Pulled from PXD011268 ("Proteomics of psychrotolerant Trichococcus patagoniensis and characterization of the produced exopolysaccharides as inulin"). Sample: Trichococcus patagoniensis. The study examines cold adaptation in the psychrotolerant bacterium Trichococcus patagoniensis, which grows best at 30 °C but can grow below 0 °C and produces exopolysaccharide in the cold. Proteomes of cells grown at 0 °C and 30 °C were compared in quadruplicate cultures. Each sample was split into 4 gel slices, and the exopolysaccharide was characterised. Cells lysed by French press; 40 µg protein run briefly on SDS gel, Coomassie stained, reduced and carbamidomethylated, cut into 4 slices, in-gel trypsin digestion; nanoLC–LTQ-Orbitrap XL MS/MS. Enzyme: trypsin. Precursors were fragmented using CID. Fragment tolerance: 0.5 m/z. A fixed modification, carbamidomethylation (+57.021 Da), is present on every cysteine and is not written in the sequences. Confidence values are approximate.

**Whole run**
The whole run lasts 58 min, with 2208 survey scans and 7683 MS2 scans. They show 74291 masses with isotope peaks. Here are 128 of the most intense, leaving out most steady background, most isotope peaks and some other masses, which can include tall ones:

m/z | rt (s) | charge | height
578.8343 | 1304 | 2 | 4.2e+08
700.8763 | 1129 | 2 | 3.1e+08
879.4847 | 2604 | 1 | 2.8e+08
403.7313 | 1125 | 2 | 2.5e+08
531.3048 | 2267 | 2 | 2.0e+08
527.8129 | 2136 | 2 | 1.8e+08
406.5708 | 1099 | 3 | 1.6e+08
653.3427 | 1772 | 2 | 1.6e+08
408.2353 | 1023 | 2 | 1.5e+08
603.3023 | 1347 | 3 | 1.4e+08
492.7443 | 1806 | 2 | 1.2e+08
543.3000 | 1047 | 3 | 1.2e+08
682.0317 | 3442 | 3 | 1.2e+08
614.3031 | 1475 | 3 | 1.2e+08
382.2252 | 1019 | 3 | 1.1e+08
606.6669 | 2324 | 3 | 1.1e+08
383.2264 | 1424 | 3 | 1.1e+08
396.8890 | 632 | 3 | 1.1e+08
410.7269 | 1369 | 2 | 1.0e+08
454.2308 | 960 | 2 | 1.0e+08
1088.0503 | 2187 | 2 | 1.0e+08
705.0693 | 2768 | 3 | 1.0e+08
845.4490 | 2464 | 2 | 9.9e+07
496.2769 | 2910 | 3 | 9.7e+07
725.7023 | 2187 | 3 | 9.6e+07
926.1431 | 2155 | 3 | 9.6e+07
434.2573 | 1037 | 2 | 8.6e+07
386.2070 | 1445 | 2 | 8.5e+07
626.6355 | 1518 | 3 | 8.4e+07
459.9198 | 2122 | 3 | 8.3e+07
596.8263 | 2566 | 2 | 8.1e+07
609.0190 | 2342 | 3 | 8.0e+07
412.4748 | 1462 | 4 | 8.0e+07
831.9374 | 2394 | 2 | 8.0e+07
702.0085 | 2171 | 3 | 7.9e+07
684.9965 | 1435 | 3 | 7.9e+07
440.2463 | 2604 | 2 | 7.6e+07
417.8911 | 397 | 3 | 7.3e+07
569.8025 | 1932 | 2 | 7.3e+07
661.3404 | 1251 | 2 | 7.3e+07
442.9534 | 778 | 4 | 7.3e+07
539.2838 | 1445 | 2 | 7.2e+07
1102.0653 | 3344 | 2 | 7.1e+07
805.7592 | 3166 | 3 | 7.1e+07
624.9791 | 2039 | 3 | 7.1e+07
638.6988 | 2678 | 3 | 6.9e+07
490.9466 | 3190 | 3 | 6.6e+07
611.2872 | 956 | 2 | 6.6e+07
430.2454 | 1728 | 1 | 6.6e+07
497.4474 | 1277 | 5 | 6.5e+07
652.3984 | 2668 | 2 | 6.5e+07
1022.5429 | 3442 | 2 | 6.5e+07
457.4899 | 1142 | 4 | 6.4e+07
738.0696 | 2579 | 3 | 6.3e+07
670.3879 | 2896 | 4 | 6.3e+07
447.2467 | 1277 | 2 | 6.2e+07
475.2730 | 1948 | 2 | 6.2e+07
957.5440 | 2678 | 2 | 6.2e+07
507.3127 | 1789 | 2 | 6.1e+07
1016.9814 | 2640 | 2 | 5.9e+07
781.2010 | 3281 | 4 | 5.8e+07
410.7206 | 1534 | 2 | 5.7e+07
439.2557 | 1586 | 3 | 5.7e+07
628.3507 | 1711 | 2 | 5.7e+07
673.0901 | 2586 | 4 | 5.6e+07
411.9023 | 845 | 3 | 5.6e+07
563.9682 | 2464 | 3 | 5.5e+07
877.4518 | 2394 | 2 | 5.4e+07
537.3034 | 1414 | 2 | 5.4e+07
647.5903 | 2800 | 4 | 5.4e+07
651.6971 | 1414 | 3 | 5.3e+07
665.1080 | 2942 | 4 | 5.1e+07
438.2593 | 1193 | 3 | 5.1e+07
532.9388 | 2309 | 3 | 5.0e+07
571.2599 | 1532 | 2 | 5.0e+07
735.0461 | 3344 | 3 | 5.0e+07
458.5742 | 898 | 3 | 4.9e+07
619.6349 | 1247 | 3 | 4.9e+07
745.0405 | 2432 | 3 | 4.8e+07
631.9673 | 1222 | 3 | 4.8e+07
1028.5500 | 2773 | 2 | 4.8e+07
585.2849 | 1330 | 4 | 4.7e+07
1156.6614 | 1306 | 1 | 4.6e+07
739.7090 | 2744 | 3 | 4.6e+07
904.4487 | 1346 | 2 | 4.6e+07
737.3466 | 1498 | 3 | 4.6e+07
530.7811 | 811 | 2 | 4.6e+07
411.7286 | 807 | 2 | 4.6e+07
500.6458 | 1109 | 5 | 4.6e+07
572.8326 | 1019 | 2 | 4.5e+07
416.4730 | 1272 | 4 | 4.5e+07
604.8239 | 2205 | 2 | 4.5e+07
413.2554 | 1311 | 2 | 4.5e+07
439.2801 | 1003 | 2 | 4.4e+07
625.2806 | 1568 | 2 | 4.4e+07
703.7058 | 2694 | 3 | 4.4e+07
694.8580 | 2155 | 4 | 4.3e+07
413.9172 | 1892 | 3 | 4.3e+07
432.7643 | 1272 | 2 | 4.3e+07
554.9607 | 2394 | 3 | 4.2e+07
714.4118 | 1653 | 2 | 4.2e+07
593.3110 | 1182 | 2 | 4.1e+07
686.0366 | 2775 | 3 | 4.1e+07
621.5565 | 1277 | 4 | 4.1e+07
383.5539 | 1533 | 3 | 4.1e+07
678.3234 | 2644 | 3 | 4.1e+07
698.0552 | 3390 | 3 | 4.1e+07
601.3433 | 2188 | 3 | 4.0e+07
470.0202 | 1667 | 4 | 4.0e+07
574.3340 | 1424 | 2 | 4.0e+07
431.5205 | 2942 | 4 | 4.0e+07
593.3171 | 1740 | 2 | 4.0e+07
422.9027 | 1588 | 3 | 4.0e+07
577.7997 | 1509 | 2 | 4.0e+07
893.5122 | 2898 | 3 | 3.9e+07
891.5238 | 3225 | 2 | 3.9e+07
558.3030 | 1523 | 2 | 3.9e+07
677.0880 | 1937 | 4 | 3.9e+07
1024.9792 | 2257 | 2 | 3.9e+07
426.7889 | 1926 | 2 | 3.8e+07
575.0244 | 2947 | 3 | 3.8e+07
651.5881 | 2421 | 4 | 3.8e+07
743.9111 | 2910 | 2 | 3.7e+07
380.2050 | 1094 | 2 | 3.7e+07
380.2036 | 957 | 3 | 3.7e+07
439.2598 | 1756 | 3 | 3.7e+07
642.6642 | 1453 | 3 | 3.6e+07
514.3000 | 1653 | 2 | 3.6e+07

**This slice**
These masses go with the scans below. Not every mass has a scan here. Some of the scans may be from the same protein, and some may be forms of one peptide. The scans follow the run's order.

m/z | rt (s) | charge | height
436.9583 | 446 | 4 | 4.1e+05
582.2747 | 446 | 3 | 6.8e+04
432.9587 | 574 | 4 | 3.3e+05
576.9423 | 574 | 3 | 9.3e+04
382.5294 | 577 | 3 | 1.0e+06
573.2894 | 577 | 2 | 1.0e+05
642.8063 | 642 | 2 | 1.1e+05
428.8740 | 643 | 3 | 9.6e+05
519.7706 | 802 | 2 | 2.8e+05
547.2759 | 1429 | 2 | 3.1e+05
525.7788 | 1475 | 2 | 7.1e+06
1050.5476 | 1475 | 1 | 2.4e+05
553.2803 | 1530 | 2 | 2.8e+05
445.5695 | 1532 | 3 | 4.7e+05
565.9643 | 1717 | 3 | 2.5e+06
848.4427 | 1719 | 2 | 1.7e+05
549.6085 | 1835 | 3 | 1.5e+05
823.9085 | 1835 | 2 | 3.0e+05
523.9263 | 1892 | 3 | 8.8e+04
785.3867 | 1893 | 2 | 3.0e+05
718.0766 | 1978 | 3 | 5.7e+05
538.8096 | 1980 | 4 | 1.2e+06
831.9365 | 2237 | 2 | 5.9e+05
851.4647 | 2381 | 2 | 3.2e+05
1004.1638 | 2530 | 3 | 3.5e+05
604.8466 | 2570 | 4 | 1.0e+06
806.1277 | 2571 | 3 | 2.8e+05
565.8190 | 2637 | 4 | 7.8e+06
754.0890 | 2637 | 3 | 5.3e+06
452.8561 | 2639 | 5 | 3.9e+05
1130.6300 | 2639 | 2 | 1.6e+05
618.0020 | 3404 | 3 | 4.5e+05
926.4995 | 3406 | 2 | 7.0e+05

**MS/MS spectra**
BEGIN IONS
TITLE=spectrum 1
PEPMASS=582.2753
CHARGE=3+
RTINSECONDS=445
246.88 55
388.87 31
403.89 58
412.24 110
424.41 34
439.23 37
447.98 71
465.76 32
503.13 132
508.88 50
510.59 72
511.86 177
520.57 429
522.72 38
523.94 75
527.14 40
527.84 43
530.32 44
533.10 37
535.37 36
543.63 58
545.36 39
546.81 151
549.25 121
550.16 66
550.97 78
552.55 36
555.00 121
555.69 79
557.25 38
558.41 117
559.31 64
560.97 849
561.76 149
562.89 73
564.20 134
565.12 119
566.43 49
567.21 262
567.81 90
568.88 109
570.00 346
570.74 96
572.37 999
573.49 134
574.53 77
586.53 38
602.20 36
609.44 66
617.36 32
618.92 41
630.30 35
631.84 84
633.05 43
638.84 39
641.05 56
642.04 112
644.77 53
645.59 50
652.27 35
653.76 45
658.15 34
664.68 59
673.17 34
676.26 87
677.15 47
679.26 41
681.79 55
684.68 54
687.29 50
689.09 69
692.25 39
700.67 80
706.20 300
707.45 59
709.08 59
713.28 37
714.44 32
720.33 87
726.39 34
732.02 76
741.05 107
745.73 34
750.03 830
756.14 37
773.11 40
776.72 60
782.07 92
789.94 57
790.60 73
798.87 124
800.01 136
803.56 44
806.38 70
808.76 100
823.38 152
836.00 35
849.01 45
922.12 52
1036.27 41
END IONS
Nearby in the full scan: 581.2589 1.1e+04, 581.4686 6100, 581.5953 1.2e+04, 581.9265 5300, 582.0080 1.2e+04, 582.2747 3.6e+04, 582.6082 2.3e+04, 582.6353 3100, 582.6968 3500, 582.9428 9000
Likeliest peptide: VM[Oxidation]SEKDSENKAAYEK
Estimated confidence: probable
Peak assignments: y7^2 412.24, y3 439.23, y9^2 520.57, y5-17 564.20, y10-18^2 568.88, y11^2 642.04, b6 or y12^2 706.20, y13-18^2 741.05, y13^2 750.03, b14^2 800.01, y7 or y14^2 823.38

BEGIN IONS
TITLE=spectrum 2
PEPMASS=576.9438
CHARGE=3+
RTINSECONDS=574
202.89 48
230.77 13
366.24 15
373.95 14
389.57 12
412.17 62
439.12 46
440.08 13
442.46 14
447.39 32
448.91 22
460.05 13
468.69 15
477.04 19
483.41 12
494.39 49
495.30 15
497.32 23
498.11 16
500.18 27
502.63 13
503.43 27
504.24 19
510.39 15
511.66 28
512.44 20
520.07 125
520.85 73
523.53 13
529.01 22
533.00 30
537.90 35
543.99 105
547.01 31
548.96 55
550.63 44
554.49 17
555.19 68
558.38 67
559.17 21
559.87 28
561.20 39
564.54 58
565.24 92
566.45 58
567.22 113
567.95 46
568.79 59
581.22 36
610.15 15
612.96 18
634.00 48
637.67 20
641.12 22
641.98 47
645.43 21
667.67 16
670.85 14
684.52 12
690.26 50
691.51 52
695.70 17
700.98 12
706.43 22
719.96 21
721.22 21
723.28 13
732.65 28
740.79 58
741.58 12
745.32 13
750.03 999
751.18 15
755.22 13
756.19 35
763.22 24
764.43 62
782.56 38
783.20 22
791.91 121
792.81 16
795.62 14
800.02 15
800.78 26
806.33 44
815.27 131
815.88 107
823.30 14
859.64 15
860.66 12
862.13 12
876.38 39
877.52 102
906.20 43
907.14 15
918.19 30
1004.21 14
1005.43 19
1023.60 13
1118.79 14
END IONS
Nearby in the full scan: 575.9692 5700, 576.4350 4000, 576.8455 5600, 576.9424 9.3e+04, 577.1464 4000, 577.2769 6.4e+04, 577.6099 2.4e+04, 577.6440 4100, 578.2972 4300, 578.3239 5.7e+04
Relative to scan 1, this peptide measures about 15.99 Da lighter. Shared peaks include that scan's y3, y11^2 and y13^2. Shifted by that mass, divided by the ion's charge: that scan's b14^2 to 791.91.
Likeliest peptide: VMSEKDSENKAAYEK
Estimated confidence: confident
Peak assignments: y3 439.12, y3 isotope 440.08, y9^2 520.07, y14^3 543.99, y5 581.22, y11^2 641.98, b6 690.26, y12^2 706.43, y13^2 750.03, b14^2 791.91, y14^2 815.27

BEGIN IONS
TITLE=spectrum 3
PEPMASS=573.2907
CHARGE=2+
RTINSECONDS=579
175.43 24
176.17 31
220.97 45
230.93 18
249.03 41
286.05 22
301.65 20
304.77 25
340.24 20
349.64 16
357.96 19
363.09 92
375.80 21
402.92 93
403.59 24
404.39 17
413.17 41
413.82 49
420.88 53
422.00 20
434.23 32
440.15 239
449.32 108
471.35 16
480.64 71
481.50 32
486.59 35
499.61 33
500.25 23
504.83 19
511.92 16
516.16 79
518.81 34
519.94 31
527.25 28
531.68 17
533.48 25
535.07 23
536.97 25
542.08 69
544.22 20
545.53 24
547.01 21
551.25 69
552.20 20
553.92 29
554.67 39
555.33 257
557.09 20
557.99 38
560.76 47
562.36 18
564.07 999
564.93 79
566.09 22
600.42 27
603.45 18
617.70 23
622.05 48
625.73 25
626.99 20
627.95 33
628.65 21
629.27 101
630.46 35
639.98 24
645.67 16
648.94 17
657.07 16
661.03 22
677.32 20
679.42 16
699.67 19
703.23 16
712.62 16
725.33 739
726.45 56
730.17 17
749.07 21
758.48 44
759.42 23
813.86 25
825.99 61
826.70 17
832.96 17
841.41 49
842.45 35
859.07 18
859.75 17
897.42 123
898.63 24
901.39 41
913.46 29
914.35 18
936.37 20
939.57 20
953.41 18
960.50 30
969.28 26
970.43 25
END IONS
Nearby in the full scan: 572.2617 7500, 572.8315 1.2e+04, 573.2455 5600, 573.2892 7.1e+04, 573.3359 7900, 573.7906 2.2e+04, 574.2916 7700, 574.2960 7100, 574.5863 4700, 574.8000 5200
Likeliest peptide: FTATPGHGTTR
Estimated confidence: confident
Peak assignments: a2 220.97, b2 249.03, y7^2 363.09, b4-18 402.92, y4 434.23, y9-18^2 440.15, y9^2 449.32, b6-18 557.09, p-18^2 564.07, y7 725.33, y7 isotope 726.45, y9 897.42

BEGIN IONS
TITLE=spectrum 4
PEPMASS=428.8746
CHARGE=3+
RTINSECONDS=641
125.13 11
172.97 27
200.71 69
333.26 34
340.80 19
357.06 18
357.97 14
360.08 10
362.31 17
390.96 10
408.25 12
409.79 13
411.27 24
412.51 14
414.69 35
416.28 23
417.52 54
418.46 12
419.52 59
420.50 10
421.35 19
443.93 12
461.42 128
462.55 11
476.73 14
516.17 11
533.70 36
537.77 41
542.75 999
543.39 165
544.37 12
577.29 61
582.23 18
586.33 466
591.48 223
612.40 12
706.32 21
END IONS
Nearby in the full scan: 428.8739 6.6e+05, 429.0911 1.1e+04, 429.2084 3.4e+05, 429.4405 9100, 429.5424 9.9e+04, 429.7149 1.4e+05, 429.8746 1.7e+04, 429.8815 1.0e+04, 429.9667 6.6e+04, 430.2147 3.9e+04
Likeliest peptide: LSYSKEDESAR
Estimated confidence: confident
Peak assignments: y3 333.26, y8^2 461.42, y9-18^2 533.70, y9^2 542.75, y5 577.29, y10^2 586.33, y6 706.32

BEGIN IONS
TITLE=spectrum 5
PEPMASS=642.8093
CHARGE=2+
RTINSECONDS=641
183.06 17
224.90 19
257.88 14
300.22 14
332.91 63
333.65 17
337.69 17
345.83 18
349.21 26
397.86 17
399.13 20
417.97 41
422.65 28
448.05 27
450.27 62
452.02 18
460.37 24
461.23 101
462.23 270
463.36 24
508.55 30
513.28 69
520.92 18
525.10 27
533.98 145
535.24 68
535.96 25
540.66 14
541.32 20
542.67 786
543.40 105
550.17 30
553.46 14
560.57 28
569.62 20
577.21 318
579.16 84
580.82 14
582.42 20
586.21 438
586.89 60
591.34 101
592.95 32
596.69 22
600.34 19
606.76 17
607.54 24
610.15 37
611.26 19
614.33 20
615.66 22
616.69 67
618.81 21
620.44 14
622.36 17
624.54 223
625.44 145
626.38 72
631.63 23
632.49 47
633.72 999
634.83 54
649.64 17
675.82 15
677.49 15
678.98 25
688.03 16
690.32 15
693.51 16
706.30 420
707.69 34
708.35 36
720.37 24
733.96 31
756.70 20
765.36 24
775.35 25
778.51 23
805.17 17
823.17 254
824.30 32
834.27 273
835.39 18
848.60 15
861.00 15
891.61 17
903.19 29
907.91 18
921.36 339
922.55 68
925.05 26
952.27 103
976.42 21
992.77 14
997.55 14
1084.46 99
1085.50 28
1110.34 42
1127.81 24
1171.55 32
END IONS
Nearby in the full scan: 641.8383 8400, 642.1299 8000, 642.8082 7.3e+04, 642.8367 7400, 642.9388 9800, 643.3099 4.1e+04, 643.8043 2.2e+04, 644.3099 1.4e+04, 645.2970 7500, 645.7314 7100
The same neutral mass as scan 4, in a different charge state and at about the same time. Shared peaks include that scan's y5, y6, y8^2, y9^2 and y10^2.
Likeliest peptide: LSYSKEDESAR
Estimated confidence: confident
Peak assignments: y8^2 461.23, y4 462.23, y4 isotope 463.36, y9-18^2 533.98, y9^2 542.67, y5 577.21, b5 579.16, y10^2 586.21, p-18^2 633.72, y6 706.30, b6 708.35, b7 823.17, b7 isotope 824.30, y7 834.27, y7 isotope 835.39, y8 921.36, y8 isotope 922.55, b8 952.27, y9 1084.46, y9 isotope 1085.50, b10 1110.34, y10 1171.55

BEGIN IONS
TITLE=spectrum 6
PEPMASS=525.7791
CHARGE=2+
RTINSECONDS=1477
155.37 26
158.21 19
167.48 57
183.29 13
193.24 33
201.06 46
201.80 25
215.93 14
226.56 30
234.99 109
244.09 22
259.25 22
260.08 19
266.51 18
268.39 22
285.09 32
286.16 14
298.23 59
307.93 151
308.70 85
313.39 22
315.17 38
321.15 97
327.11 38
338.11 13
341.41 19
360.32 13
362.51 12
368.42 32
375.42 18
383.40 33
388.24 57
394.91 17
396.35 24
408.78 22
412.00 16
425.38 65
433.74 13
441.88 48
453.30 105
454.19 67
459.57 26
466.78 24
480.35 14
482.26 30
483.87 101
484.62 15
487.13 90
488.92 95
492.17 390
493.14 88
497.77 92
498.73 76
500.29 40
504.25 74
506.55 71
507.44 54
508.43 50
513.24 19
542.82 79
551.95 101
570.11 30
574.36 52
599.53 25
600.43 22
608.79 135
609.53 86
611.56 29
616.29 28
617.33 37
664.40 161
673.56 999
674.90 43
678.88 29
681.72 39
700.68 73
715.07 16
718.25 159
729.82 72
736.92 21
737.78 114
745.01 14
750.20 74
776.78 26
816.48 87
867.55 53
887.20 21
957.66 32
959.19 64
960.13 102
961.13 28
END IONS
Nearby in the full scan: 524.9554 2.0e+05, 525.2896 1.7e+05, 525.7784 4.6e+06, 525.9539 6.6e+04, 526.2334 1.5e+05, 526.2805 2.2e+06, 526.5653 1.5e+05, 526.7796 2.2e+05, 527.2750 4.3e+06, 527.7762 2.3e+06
Likeliest peptide: YAAEGIADLK
Estimated confidence: probable
Peak assignments: b2 234.99, b5 492.17, b5 isotope 493.14, y6 616.29, y8 816.48

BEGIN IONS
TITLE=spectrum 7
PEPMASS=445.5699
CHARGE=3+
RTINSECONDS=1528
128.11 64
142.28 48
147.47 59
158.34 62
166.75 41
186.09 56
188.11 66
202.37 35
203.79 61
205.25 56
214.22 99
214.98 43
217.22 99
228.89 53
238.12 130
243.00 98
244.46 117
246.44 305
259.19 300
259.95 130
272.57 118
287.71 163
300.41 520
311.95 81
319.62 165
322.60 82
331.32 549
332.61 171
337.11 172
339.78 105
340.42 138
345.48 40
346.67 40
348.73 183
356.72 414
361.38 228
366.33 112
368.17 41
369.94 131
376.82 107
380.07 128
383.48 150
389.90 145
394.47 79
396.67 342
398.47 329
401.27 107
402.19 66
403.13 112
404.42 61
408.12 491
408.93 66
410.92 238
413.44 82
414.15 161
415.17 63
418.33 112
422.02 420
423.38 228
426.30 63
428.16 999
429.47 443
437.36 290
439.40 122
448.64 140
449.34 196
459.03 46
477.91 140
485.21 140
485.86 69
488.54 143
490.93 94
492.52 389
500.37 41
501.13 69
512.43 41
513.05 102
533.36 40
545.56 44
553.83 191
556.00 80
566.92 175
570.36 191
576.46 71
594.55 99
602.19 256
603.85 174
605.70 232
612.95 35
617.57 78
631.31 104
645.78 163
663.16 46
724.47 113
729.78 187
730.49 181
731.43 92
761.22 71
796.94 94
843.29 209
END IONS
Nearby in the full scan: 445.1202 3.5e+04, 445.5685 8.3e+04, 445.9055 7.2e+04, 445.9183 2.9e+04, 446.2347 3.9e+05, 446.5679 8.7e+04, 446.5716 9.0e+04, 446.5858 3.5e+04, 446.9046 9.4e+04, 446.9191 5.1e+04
Likeliest peptide: no reliable match

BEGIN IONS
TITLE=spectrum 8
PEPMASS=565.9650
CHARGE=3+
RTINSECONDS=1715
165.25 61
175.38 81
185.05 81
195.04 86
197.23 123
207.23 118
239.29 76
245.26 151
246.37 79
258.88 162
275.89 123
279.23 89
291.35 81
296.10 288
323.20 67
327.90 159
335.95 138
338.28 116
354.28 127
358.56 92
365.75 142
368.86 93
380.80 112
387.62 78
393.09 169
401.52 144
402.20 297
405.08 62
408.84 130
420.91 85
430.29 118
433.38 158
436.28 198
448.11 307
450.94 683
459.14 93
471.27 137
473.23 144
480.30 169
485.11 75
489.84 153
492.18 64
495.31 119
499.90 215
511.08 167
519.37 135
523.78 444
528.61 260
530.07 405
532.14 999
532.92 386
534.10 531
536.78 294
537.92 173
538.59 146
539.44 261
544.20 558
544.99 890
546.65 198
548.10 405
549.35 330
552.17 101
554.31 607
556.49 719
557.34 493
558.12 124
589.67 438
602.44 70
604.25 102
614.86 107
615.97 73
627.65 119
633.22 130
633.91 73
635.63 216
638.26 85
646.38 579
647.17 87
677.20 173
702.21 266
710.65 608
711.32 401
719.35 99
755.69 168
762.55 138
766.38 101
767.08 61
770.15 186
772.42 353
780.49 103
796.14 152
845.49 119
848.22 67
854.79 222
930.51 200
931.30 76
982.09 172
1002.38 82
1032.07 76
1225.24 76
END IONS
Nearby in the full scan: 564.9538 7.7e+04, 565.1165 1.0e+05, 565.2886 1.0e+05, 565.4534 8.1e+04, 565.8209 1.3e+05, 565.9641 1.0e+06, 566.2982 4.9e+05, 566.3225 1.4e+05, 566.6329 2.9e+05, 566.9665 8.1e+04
Likeliest peptide: M[Oxidation]QEIDYKGVNTILR
Estimated confidence: confident
Peak assignments: b3 405.08, y8^2 450.94, y10^2 589.67, b5 633.22, y11^2 646.38, y12^2 710.65, y7 772.42, b6 796.14

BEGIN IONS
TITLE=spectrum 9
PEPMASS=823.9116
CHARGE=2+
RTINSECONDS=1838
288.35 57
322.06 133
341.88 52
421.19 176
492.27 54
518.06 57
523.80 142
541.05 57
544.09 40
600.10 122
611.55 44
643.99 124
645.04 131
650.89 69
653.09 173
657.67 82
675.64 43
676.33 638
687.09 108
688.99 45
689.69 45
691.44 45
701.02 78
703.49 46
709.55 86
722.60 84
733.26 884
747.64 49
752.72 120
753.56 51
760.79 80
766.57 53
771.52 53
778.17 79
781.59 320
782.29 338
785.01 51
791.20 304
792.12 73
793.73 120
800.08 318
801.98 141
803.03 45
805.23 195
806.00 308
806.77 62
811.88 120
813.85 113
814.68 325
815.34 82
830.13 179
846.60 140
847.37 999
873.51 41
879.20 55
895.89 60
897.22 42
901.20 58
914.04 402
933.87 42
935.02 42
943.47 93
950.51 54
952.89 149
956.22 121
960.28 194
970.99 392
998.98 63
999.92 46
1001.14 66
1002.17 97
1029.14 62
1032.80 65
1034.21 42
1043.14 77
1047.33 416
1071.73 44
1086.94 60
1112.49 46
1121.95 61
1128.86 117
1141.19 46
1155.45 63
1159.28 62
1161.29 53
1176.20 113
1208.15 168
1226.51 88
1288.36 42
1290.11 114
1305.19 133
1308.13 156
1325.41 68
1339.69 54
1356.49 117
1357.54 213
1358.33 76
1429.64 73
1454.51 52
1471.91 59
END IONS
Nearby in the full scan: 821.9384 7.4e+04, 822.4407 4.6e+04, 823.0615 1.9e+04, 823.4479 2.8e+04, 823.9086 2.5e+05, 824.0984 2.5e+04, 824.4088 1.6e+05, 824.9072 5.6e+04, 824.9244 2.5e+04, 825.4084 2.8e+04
Likeliest peptide: DLIEESINGPSAVM[Oxidation]R
Estimated confidence: confident
Peak assignments: y2 322.06, b3 341.88, y3 421.19, b5 600.10, y12^2 653.09, y6 676.33, b6 687.09, y13^2 709.55, y7 733.26, b7-18 782.29, b7 800.08, p-18^2 814.68, y8-17 830.13, y8 847.37, b8-17 897.22, b8 914.04, y9 960.28, y10 1047.33, b11 1155.45, y11-17 1159.28, y11 1176.20, b12 1226.51, y12-17 1288.36, y12 1305.19, b13 1325.41, b14-18 1454.51

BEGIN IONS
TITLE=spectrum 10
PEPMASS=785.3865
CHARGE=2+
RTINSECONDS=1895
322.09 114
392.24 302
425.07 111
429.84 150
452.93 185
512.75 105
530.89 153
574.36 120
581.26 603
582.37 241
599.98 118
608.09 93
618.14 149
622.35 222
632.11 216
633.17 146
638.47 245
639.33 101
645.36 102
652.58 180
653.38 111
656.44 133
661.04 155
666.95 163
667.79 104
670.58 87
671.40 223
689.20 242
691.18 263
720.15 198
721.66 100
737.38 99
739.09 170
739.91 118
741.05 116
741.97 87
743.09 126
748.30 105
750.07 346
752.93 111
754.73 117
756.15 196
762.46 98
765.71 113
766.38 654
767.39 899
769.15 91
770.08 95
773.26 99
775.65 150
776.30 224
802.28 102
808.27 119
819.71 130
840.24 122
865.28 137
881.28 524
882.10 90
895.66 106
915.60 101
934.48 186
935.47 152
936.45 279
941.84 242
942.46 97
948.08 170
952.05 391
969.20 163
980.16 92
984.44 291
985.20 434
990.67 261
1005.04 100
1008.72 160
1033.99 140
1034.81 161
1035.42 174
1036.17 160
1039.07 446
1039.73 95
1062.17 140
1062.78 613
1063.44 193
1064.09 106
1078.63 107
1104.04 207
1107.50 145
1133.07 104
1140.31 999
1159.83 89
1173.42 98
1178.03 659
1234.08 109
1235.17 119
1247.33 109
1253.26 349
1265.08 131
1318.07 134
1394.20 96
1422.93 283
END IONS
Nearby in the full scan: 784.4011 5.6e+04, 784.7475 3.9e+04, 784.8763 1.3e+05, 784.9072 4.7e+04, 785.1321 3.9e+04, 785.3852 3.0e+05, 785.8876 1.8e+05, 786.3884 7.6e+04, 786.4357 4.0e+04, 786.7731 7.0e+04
Likeliest peptide: TSQITSAMQMVSASK
Estimated confidence: confident
Peak assignments: y4 392.24, b4 429.84, b5 530.89, b6-18 599.98, b6 618.14, b7 689.20, y7 750.07, p-18^2 776.30, y8 881.28, y8 isotope 882.10, y9 952.05, y10 1039.07, b10-17 1062.17, y11 1140.31, b12-18 1247.33, y12 1253.26

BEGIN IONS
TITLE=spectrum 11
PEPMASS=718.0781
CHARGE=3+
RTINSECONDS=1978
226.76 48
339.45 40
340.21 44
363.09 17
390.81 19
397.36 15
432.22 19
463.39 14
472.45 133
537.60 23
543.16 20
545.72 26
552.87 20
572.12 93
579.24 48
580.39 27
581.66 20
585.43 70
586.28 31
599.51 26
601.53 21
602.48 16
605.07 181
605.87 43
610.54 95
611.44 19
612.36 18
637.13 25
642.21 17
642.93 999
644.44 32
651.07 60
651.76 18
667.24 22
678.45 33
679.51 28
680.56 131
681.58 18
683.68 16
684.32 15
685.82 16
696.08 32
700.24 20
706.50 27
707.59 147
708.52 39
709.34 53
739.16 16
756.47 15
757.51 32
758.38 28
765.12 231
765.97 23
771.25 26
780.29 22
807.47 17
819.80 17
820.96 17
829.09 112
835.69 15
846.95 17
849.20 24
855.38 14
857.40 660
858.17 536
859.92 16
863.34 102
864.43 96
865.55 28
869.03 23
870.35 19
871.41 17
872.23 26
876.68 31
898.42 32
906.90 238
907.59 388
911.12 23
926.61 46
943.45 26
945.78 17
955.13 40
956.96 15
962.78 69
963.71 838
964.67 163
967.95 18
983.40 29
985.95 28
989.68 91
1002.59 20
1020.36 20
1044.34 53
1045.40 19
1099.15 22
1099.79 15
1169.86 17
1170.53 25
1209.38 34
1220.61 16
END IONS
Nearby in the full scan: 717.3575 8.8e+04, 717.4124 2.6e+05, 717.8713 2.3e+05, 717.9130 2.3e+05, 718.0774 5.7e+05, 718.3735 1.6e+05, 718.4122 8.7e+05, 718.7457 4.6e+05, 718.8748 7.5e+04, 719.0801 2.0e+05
Likeliest peptide: LILVGKDNQIDEQILRER
Estimated confidence: confident
Peak assignments: b3 340.21, y7^2 472.45, y14^3 572.12, y15^3 or b11^2 605.07, y16^3 642.93, y17^3 680.56, y11^2 707.59, y12^2 765.12, y13^2 829.09, y14^2 857.40, y15^2 906.90, y7 943.45, y16^2 963.71, b17^2 989.68

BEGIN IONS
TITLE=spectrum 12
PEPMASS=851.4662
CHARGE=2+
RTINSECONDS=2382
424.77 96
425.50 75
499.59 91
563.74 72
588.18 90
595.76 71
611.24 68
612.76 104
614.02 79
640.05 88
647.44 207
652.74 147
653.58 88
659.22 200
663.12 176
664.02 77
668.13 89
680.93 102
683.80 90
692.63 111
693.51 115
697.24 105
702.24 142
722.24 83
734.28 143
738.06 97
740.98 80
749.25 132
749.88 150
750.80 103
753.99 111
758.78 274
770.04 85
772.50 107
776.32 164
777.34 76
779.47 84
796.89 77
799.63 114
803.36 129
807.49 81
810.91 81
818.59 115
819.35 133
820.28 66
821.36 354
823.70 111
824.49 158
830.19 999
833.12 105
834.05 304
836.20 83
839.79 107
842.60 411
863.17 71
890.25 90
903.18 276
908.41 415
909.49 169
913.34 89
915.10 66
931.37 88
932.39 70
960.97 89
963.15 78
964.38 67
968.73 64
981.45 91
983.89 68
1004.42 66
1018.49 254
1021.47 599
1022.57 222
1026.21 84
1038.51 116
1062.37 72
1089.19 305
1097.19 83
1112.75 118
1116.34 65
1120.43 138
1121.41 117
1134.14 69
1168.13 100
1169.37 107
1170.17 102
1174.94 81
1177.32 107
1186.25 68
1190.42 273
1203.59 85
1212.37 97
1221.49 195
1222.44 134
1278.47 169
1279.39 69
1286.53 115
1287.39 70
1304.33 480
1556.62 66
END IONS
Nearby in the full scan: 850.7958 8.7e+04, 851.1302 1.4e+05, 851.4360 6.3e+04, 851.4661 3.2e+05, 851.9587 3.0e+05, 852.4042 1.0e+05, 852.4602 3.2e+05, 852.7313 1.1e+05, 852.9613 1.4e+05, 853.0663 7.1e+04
Likeliest peptide: GFLYTVLSSSGSISKR
Estimated confidence: confident
Peak assignments: y12^2 611.24, y6 647.44, y7 734.28, b7-18 776.32, y8-18 803.36, y8 821.36, p-18^2 842.60, y9 908.41, y9 isotope 909.49, y10-17 1004.42, y10 1021.47, y10 isotope 1022.57, y11 1120.43, y11 isotope 1121.41, y12-18 1203.59, y12 1221.49, y12 isotope 1222.44

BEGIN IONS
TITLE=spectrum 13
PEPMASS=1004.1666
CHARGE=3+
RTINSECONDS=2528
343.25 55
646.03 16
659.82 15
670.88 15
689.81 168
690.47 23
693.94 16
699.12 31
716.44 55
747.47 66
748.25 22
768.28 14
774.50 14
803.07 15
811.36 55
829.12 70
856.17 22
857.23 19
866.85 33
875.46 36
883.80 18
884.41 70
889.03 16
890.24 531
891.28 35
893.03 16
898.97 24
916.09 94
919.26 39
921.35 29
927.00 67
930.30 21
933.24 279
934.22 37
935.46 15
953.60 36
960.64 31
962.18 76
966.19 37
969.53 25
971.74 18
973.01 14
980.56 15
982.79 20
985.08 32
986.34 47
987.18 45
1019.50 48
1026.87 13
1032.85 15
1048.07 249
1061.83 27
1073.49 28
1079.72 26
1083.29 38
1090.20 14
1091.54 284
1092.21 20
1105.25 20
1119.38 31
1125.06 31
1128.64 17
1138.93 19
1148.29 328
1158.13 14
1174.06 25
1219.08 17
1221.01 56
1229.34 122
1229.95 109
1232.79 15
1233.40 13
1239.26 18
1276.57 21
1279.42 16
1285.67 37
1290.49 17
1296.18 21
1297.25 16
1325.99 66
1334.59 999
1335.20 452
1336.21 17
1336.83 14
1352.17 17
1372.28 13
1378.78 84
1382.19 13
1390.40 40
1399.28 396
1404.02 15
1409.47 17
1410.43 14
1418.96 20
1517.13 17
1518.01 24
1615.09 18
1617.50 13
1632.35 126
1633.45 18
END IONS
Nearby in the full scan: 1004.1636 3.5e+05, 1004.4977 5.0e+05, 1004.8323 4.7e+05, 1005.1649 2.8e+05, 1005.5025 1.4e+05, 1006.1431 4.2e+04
Likeliest peptide: NVEPLYLSGNSSQQDPHAWLDISNGIR
Estimated confidence: confident
Peak assignments: y12^2 689.81, b6 716.44, y13^2 747.47, y15^2 875.46, y24^3 890.24, b8 916.09, y25^3 933.24, b18^2 969.53, y18^2 1019.50, y19^2 1048.07, y9 1073.49, y20^2 1091.54, y21^2 1148.29, y22^2 1229.34, b23^2 1276.57, y24^2 1334.59, y12 1378.78, y25^2 1399.28, b15 1632.35, b15 isotope 1633.45

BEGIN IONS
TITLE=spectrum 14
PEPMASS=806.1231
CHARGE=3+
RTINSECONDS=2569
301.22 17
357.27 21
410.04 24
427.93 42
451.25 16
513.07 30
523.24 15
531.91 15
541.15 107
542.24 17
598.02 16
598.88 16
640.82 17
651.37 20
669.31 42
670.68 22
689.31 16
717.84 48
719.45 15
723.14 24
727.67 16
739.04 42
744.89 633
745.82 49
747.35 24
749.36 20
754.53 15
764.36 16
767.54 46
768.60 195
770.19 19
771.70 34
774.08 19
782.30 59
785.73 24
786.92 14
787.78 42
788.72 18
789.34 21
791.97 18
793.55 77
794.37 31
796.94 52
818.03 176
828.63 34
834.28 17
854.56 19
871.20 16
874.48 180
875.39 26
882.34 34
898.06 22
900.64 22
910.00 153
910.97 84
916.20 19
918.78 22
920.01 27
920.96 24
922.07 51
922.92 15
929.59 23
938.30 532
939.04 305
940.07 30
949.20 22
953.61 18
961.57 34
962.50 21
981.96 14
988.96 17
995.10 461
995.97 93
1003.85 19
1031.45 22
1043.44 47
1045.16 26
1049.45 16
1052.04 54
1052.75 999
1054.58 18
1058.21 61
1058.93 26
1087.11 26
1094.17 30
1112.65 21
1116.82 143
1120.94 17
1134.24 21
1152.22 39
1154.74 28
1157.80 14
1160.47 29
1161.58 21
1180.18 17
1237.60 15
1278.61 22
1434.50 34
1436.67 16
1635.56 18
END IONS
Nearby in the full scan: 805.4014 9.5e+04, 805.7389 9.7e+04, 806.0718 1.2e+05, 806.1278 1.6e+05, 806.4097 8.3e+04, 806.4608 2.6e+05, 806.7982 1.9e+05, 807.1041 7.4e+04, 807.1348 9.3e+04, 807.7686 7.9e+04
Likeliest peptide: IAKDLGALTVGVVTRPFTFEGPK
Estimated confidence: probable
Peak assignments: b4-18 410.04, b4 427.93, b5 541.15, b5 isotope 542.24, b7 669.31, y13^2 717.84, y21^3 744.89, y14^2 767.54, y22^3 768.60, b8 782.30, y15^2 818.03, y16^2 874.48, y17^2 910.00, y18^2 938.30, y19^2 995.10, y20^2 1052.75, b21^2 1087.11, y21^2 1116.82, y22^2 1152.22, y11 1278.61, y13 1434.50

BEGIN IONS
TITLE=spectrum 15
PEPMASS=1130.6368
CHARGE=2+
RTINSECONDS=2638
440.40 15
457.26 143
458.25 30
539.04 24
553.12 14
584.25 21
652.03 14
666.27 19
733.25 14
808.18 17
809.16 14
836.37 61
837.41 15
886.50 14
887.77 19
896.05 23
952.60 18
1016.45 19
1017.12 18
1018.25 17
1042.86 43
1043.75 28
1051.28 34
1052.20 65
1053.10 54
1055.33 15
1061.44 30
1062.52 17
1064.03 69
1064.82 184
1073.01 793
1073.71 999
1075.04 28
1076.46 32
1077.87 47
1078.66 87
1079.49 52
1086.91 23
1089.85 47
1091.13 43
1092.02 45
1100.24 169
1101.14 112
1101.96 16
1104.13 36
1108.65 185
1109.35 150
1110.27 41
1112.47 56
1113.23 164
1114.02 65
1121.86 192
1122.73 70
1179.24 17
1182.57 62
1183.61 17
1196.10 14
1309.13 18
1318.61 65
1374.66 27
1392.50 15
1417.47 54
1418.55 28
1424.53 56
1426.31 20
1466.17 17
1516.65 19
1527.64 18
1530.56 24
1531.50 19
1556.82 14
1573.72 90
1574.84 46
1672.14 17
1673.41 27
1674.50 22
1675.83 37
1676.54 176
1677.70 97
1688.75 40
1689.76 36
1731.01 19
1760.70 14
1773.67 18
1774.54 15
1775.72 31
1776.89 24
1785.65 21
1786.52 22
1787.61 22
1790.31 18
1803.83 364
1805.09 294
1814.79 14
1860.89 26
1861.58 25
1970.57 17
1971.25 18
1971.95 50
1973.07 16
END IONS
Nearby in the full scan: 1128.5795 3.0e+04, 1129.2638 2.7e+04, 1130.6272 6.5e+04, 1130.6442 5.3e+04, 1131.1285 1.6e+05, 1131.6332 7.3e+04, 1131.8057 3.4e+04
Likeliest peptide: DLGALTVGVVTRPFTFEGPKR
Estimated confidence: confident
Peak assignments: y4 457.26, y4 isotope 458.25, y16^2 896.05, y9-17 1061.44, y9-17 isotope 1062.52, y20^2 1073.01, y9 1078.66, y9 isotope 1079.49, p-18^2 1121.86, b12 1182.57, b12 isotope 1183.61, y11-17 1318.61, y14-17 1573.72, y14-17 isotope 1574.84, b17 1803.83, b18 1860.89

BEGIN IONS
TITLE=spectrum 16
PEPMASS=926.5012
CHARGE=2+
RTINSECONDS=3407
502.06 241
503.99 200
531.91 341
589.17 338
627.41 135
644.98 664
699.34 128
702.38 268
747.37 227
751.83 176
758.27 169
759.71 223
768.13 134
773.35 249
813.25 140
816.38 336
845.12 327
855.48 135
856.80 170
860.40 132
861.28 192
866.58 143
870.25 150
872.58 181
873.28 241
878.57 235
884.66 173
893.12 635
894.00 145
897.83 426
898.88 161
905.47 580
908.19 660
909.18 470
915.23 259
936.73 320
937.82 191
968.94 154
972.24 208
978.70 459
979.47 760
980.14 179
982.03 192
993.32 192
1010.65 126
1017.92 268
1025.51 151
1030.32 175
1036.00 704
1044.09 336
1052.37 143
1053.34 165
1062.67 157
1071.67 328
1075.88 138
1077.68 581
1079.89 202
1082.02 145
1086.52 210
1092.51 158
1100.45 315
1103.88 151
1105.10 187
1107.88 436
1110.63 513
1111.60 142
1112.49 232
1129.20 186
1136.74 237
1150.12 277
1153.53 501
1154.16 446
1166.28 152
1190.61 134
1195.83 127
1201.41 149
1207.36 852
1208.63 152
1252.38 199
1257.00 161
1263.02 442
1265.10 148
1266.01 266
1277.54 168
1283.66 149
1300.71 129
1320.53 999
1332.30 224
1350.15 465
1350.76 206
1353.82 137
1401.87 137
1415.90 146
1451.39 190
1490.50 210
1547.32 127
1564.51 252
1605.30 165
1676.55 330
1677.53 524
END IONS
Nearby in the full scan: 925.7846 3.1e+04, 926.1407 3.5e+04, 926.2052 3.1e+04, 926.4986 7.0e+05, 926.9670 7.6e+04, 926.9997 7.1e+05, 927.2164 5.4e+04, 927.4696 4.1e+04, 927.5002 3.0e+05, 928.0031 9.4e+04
Likeliest peptide: M[Oxidation]VDGIIDLYNLSTLIR
Estimated confidence: confident
Peak assignments: y4 502.06, a5 503.99, b5 531.91, y5 589.17, b6 644.98, y6 702.38, y7 816.38, b8 873.28, y8 979.47, y9 1092.51, b10 1150.12, y10 1207.36, y11 1320.53, b13 1451.39, y13 1490.50, b14 1564.51, b15 1677.53

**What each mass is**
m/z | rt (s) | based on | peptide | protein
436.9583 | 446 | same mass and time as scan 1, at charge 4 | VM[Oxidation]SEKDSENKAAYEK | Iron/zinc/copper transport system substrate-binding protein (A0A2T5IMT8)
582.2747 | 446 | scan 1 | VM[Oxidation]SEKDSENKAAYEK | Iron/zinc/copper transport system substrate-binding protein (A0A2T5IMT8)
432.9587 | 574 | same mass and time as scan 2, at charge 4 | VMSEKDSENKAAYEK | Iron/zinc/copper transport system substrate-binding protein (A0A2T5IMT8)
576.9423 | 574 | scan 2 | VMSEKDSENKAAYEK | Iron/zinc/copper transport system substrate-binding protein (A0A2T5IMT8)
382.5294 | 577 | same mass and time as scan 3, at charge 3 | FTATPGHGTTR | Allantoate deiminase (A0A2T5IPF5)
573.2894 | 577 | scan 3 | FTATPGHGTTR | Allantoate deiminase (A0A2T5IPF5)
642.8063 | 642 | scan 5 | LSYSKEDESAR | Allantoate deiminase (A0A2T5IPF5)
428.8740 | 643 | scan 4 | LSYSKEDESAR | Allantoate deiminase (A0A2T5IPF5)
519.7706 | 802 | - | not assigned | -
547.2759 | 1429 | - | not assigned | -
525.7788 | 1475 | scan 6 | YAAEGIADLK | ftsZ
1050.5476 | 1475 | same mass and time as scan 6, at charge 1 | YAAEGIADLK | ftsZ
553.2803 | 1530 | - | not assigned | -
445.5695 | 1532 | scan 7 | not assigned | -
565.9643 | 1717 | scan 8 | M[Oxidation]QEIDYKGVNTILR | V/A-type H+-transporting ATPase subunit C (A0A2T5IRG5)
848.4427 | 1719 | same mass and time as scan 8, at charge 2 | M[Oxidation]QEIDYKGVNTILR | V/A-type H+-transporting ATPase subunit C (A0A2T5IRG5)
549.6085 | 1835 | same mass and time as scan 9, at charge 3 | DLIEESINGPSAVM[Oxidation]R | V/A-type H+-transporting ATPase subunit C (A0A2T5IRG5)
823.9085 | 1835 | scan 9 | DLIEESINGPSAVM[Oxidation]R | V/A-type H+-transporting ATPase subunit C (A0A2T5IRG5)
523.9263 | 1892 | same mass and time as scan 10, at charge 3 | TSQITSAMQMVSASK | atpG
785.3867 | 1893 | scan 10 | TSQITSAMQMVSASK | atpG
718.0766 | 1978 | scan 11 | LILVGKDNQIDEQILRER | V/A-type H+-transporting ATPase subunit C (A0A2T5IRG5)
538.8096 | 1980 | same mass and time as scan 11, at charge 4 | LILVGKDNQIDEQILRER | V/A-type H+-transporting ATPase subunit C (A0A2T5IRG5)
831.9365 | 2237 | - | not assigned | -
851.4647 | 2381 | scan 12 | GFLYTVLSSSGSISKR | V/A-type H+-transporting ATPase subunit C (A0A2T5IRG5)
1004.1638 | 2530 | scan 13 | NVEPLYLSGNSSQQDPHAWLDISNGIR | Iron/zinc/copper transport system substrate-binding protein (A0A2T5IMT8)
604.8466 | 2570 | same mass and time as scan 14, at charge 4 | IAKDLGALTVGVVTRPFTFEGPK | ftsZ
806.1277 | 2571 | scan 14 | IAKDLGALTVGVVTRPFTFEGPK | ftsZ
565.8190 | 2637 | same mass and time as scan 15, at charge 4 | DLGALTVGVVTRPFTFEGPKR | ftsZ
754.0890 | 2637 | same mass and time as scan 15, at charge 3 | DLGALTVGVVTRPFTFEGPKR | ftsZ
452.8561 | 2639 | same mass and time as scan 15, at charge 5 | DLGALTVGVVTRPFTFEGPKR | ftsZ
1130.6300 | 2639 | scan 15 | DLGALTVGVVTRPFTFEGPKR | ftsZ
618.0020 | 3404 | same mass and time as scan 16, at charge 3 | M[Oxidation]VDGIIDLYNLSTLIR | V/A-type H+-transporting ATPase subunit C (A0A2T5IRG5)
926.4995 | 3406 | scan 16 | M[Oxidation]VDGIIDLYNLSTLIR | V/A-type H+-transporting ATPase subunit C (A0A2T5IRG5)

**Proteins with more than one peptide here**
- Scans 1, 2 and 13: 2 peptides of Iron/zinc/copper transport system substrate-binding protein (C8U37_10532, A0A2T5IMT8). These scans cover residues 128-154 and 162-176 of its 314 residues.
- Scans 3, 4 and 5: 2 peptides of Allantoate deiminase (C8U37_10388, A0A2T5IPF5). These scans cover residues 19-40 of its 418 residues.
- Scans 6, 14 and 15: 3 peptides of Cell division protein FtsZ (ftsZ, A0A2T5IR51). These scans cover residues 121-144 and 147-156 of its 429 residues.
- Scans 8, 9, 11, 12 and 16: 5 peptides of V/A-type H+-transporting ATPase subunit C (C8U37_101252, A0A2T5IRG5). These scans cover residues 1-14, 188-203, 212-242 and 311-328 of its 335 residues.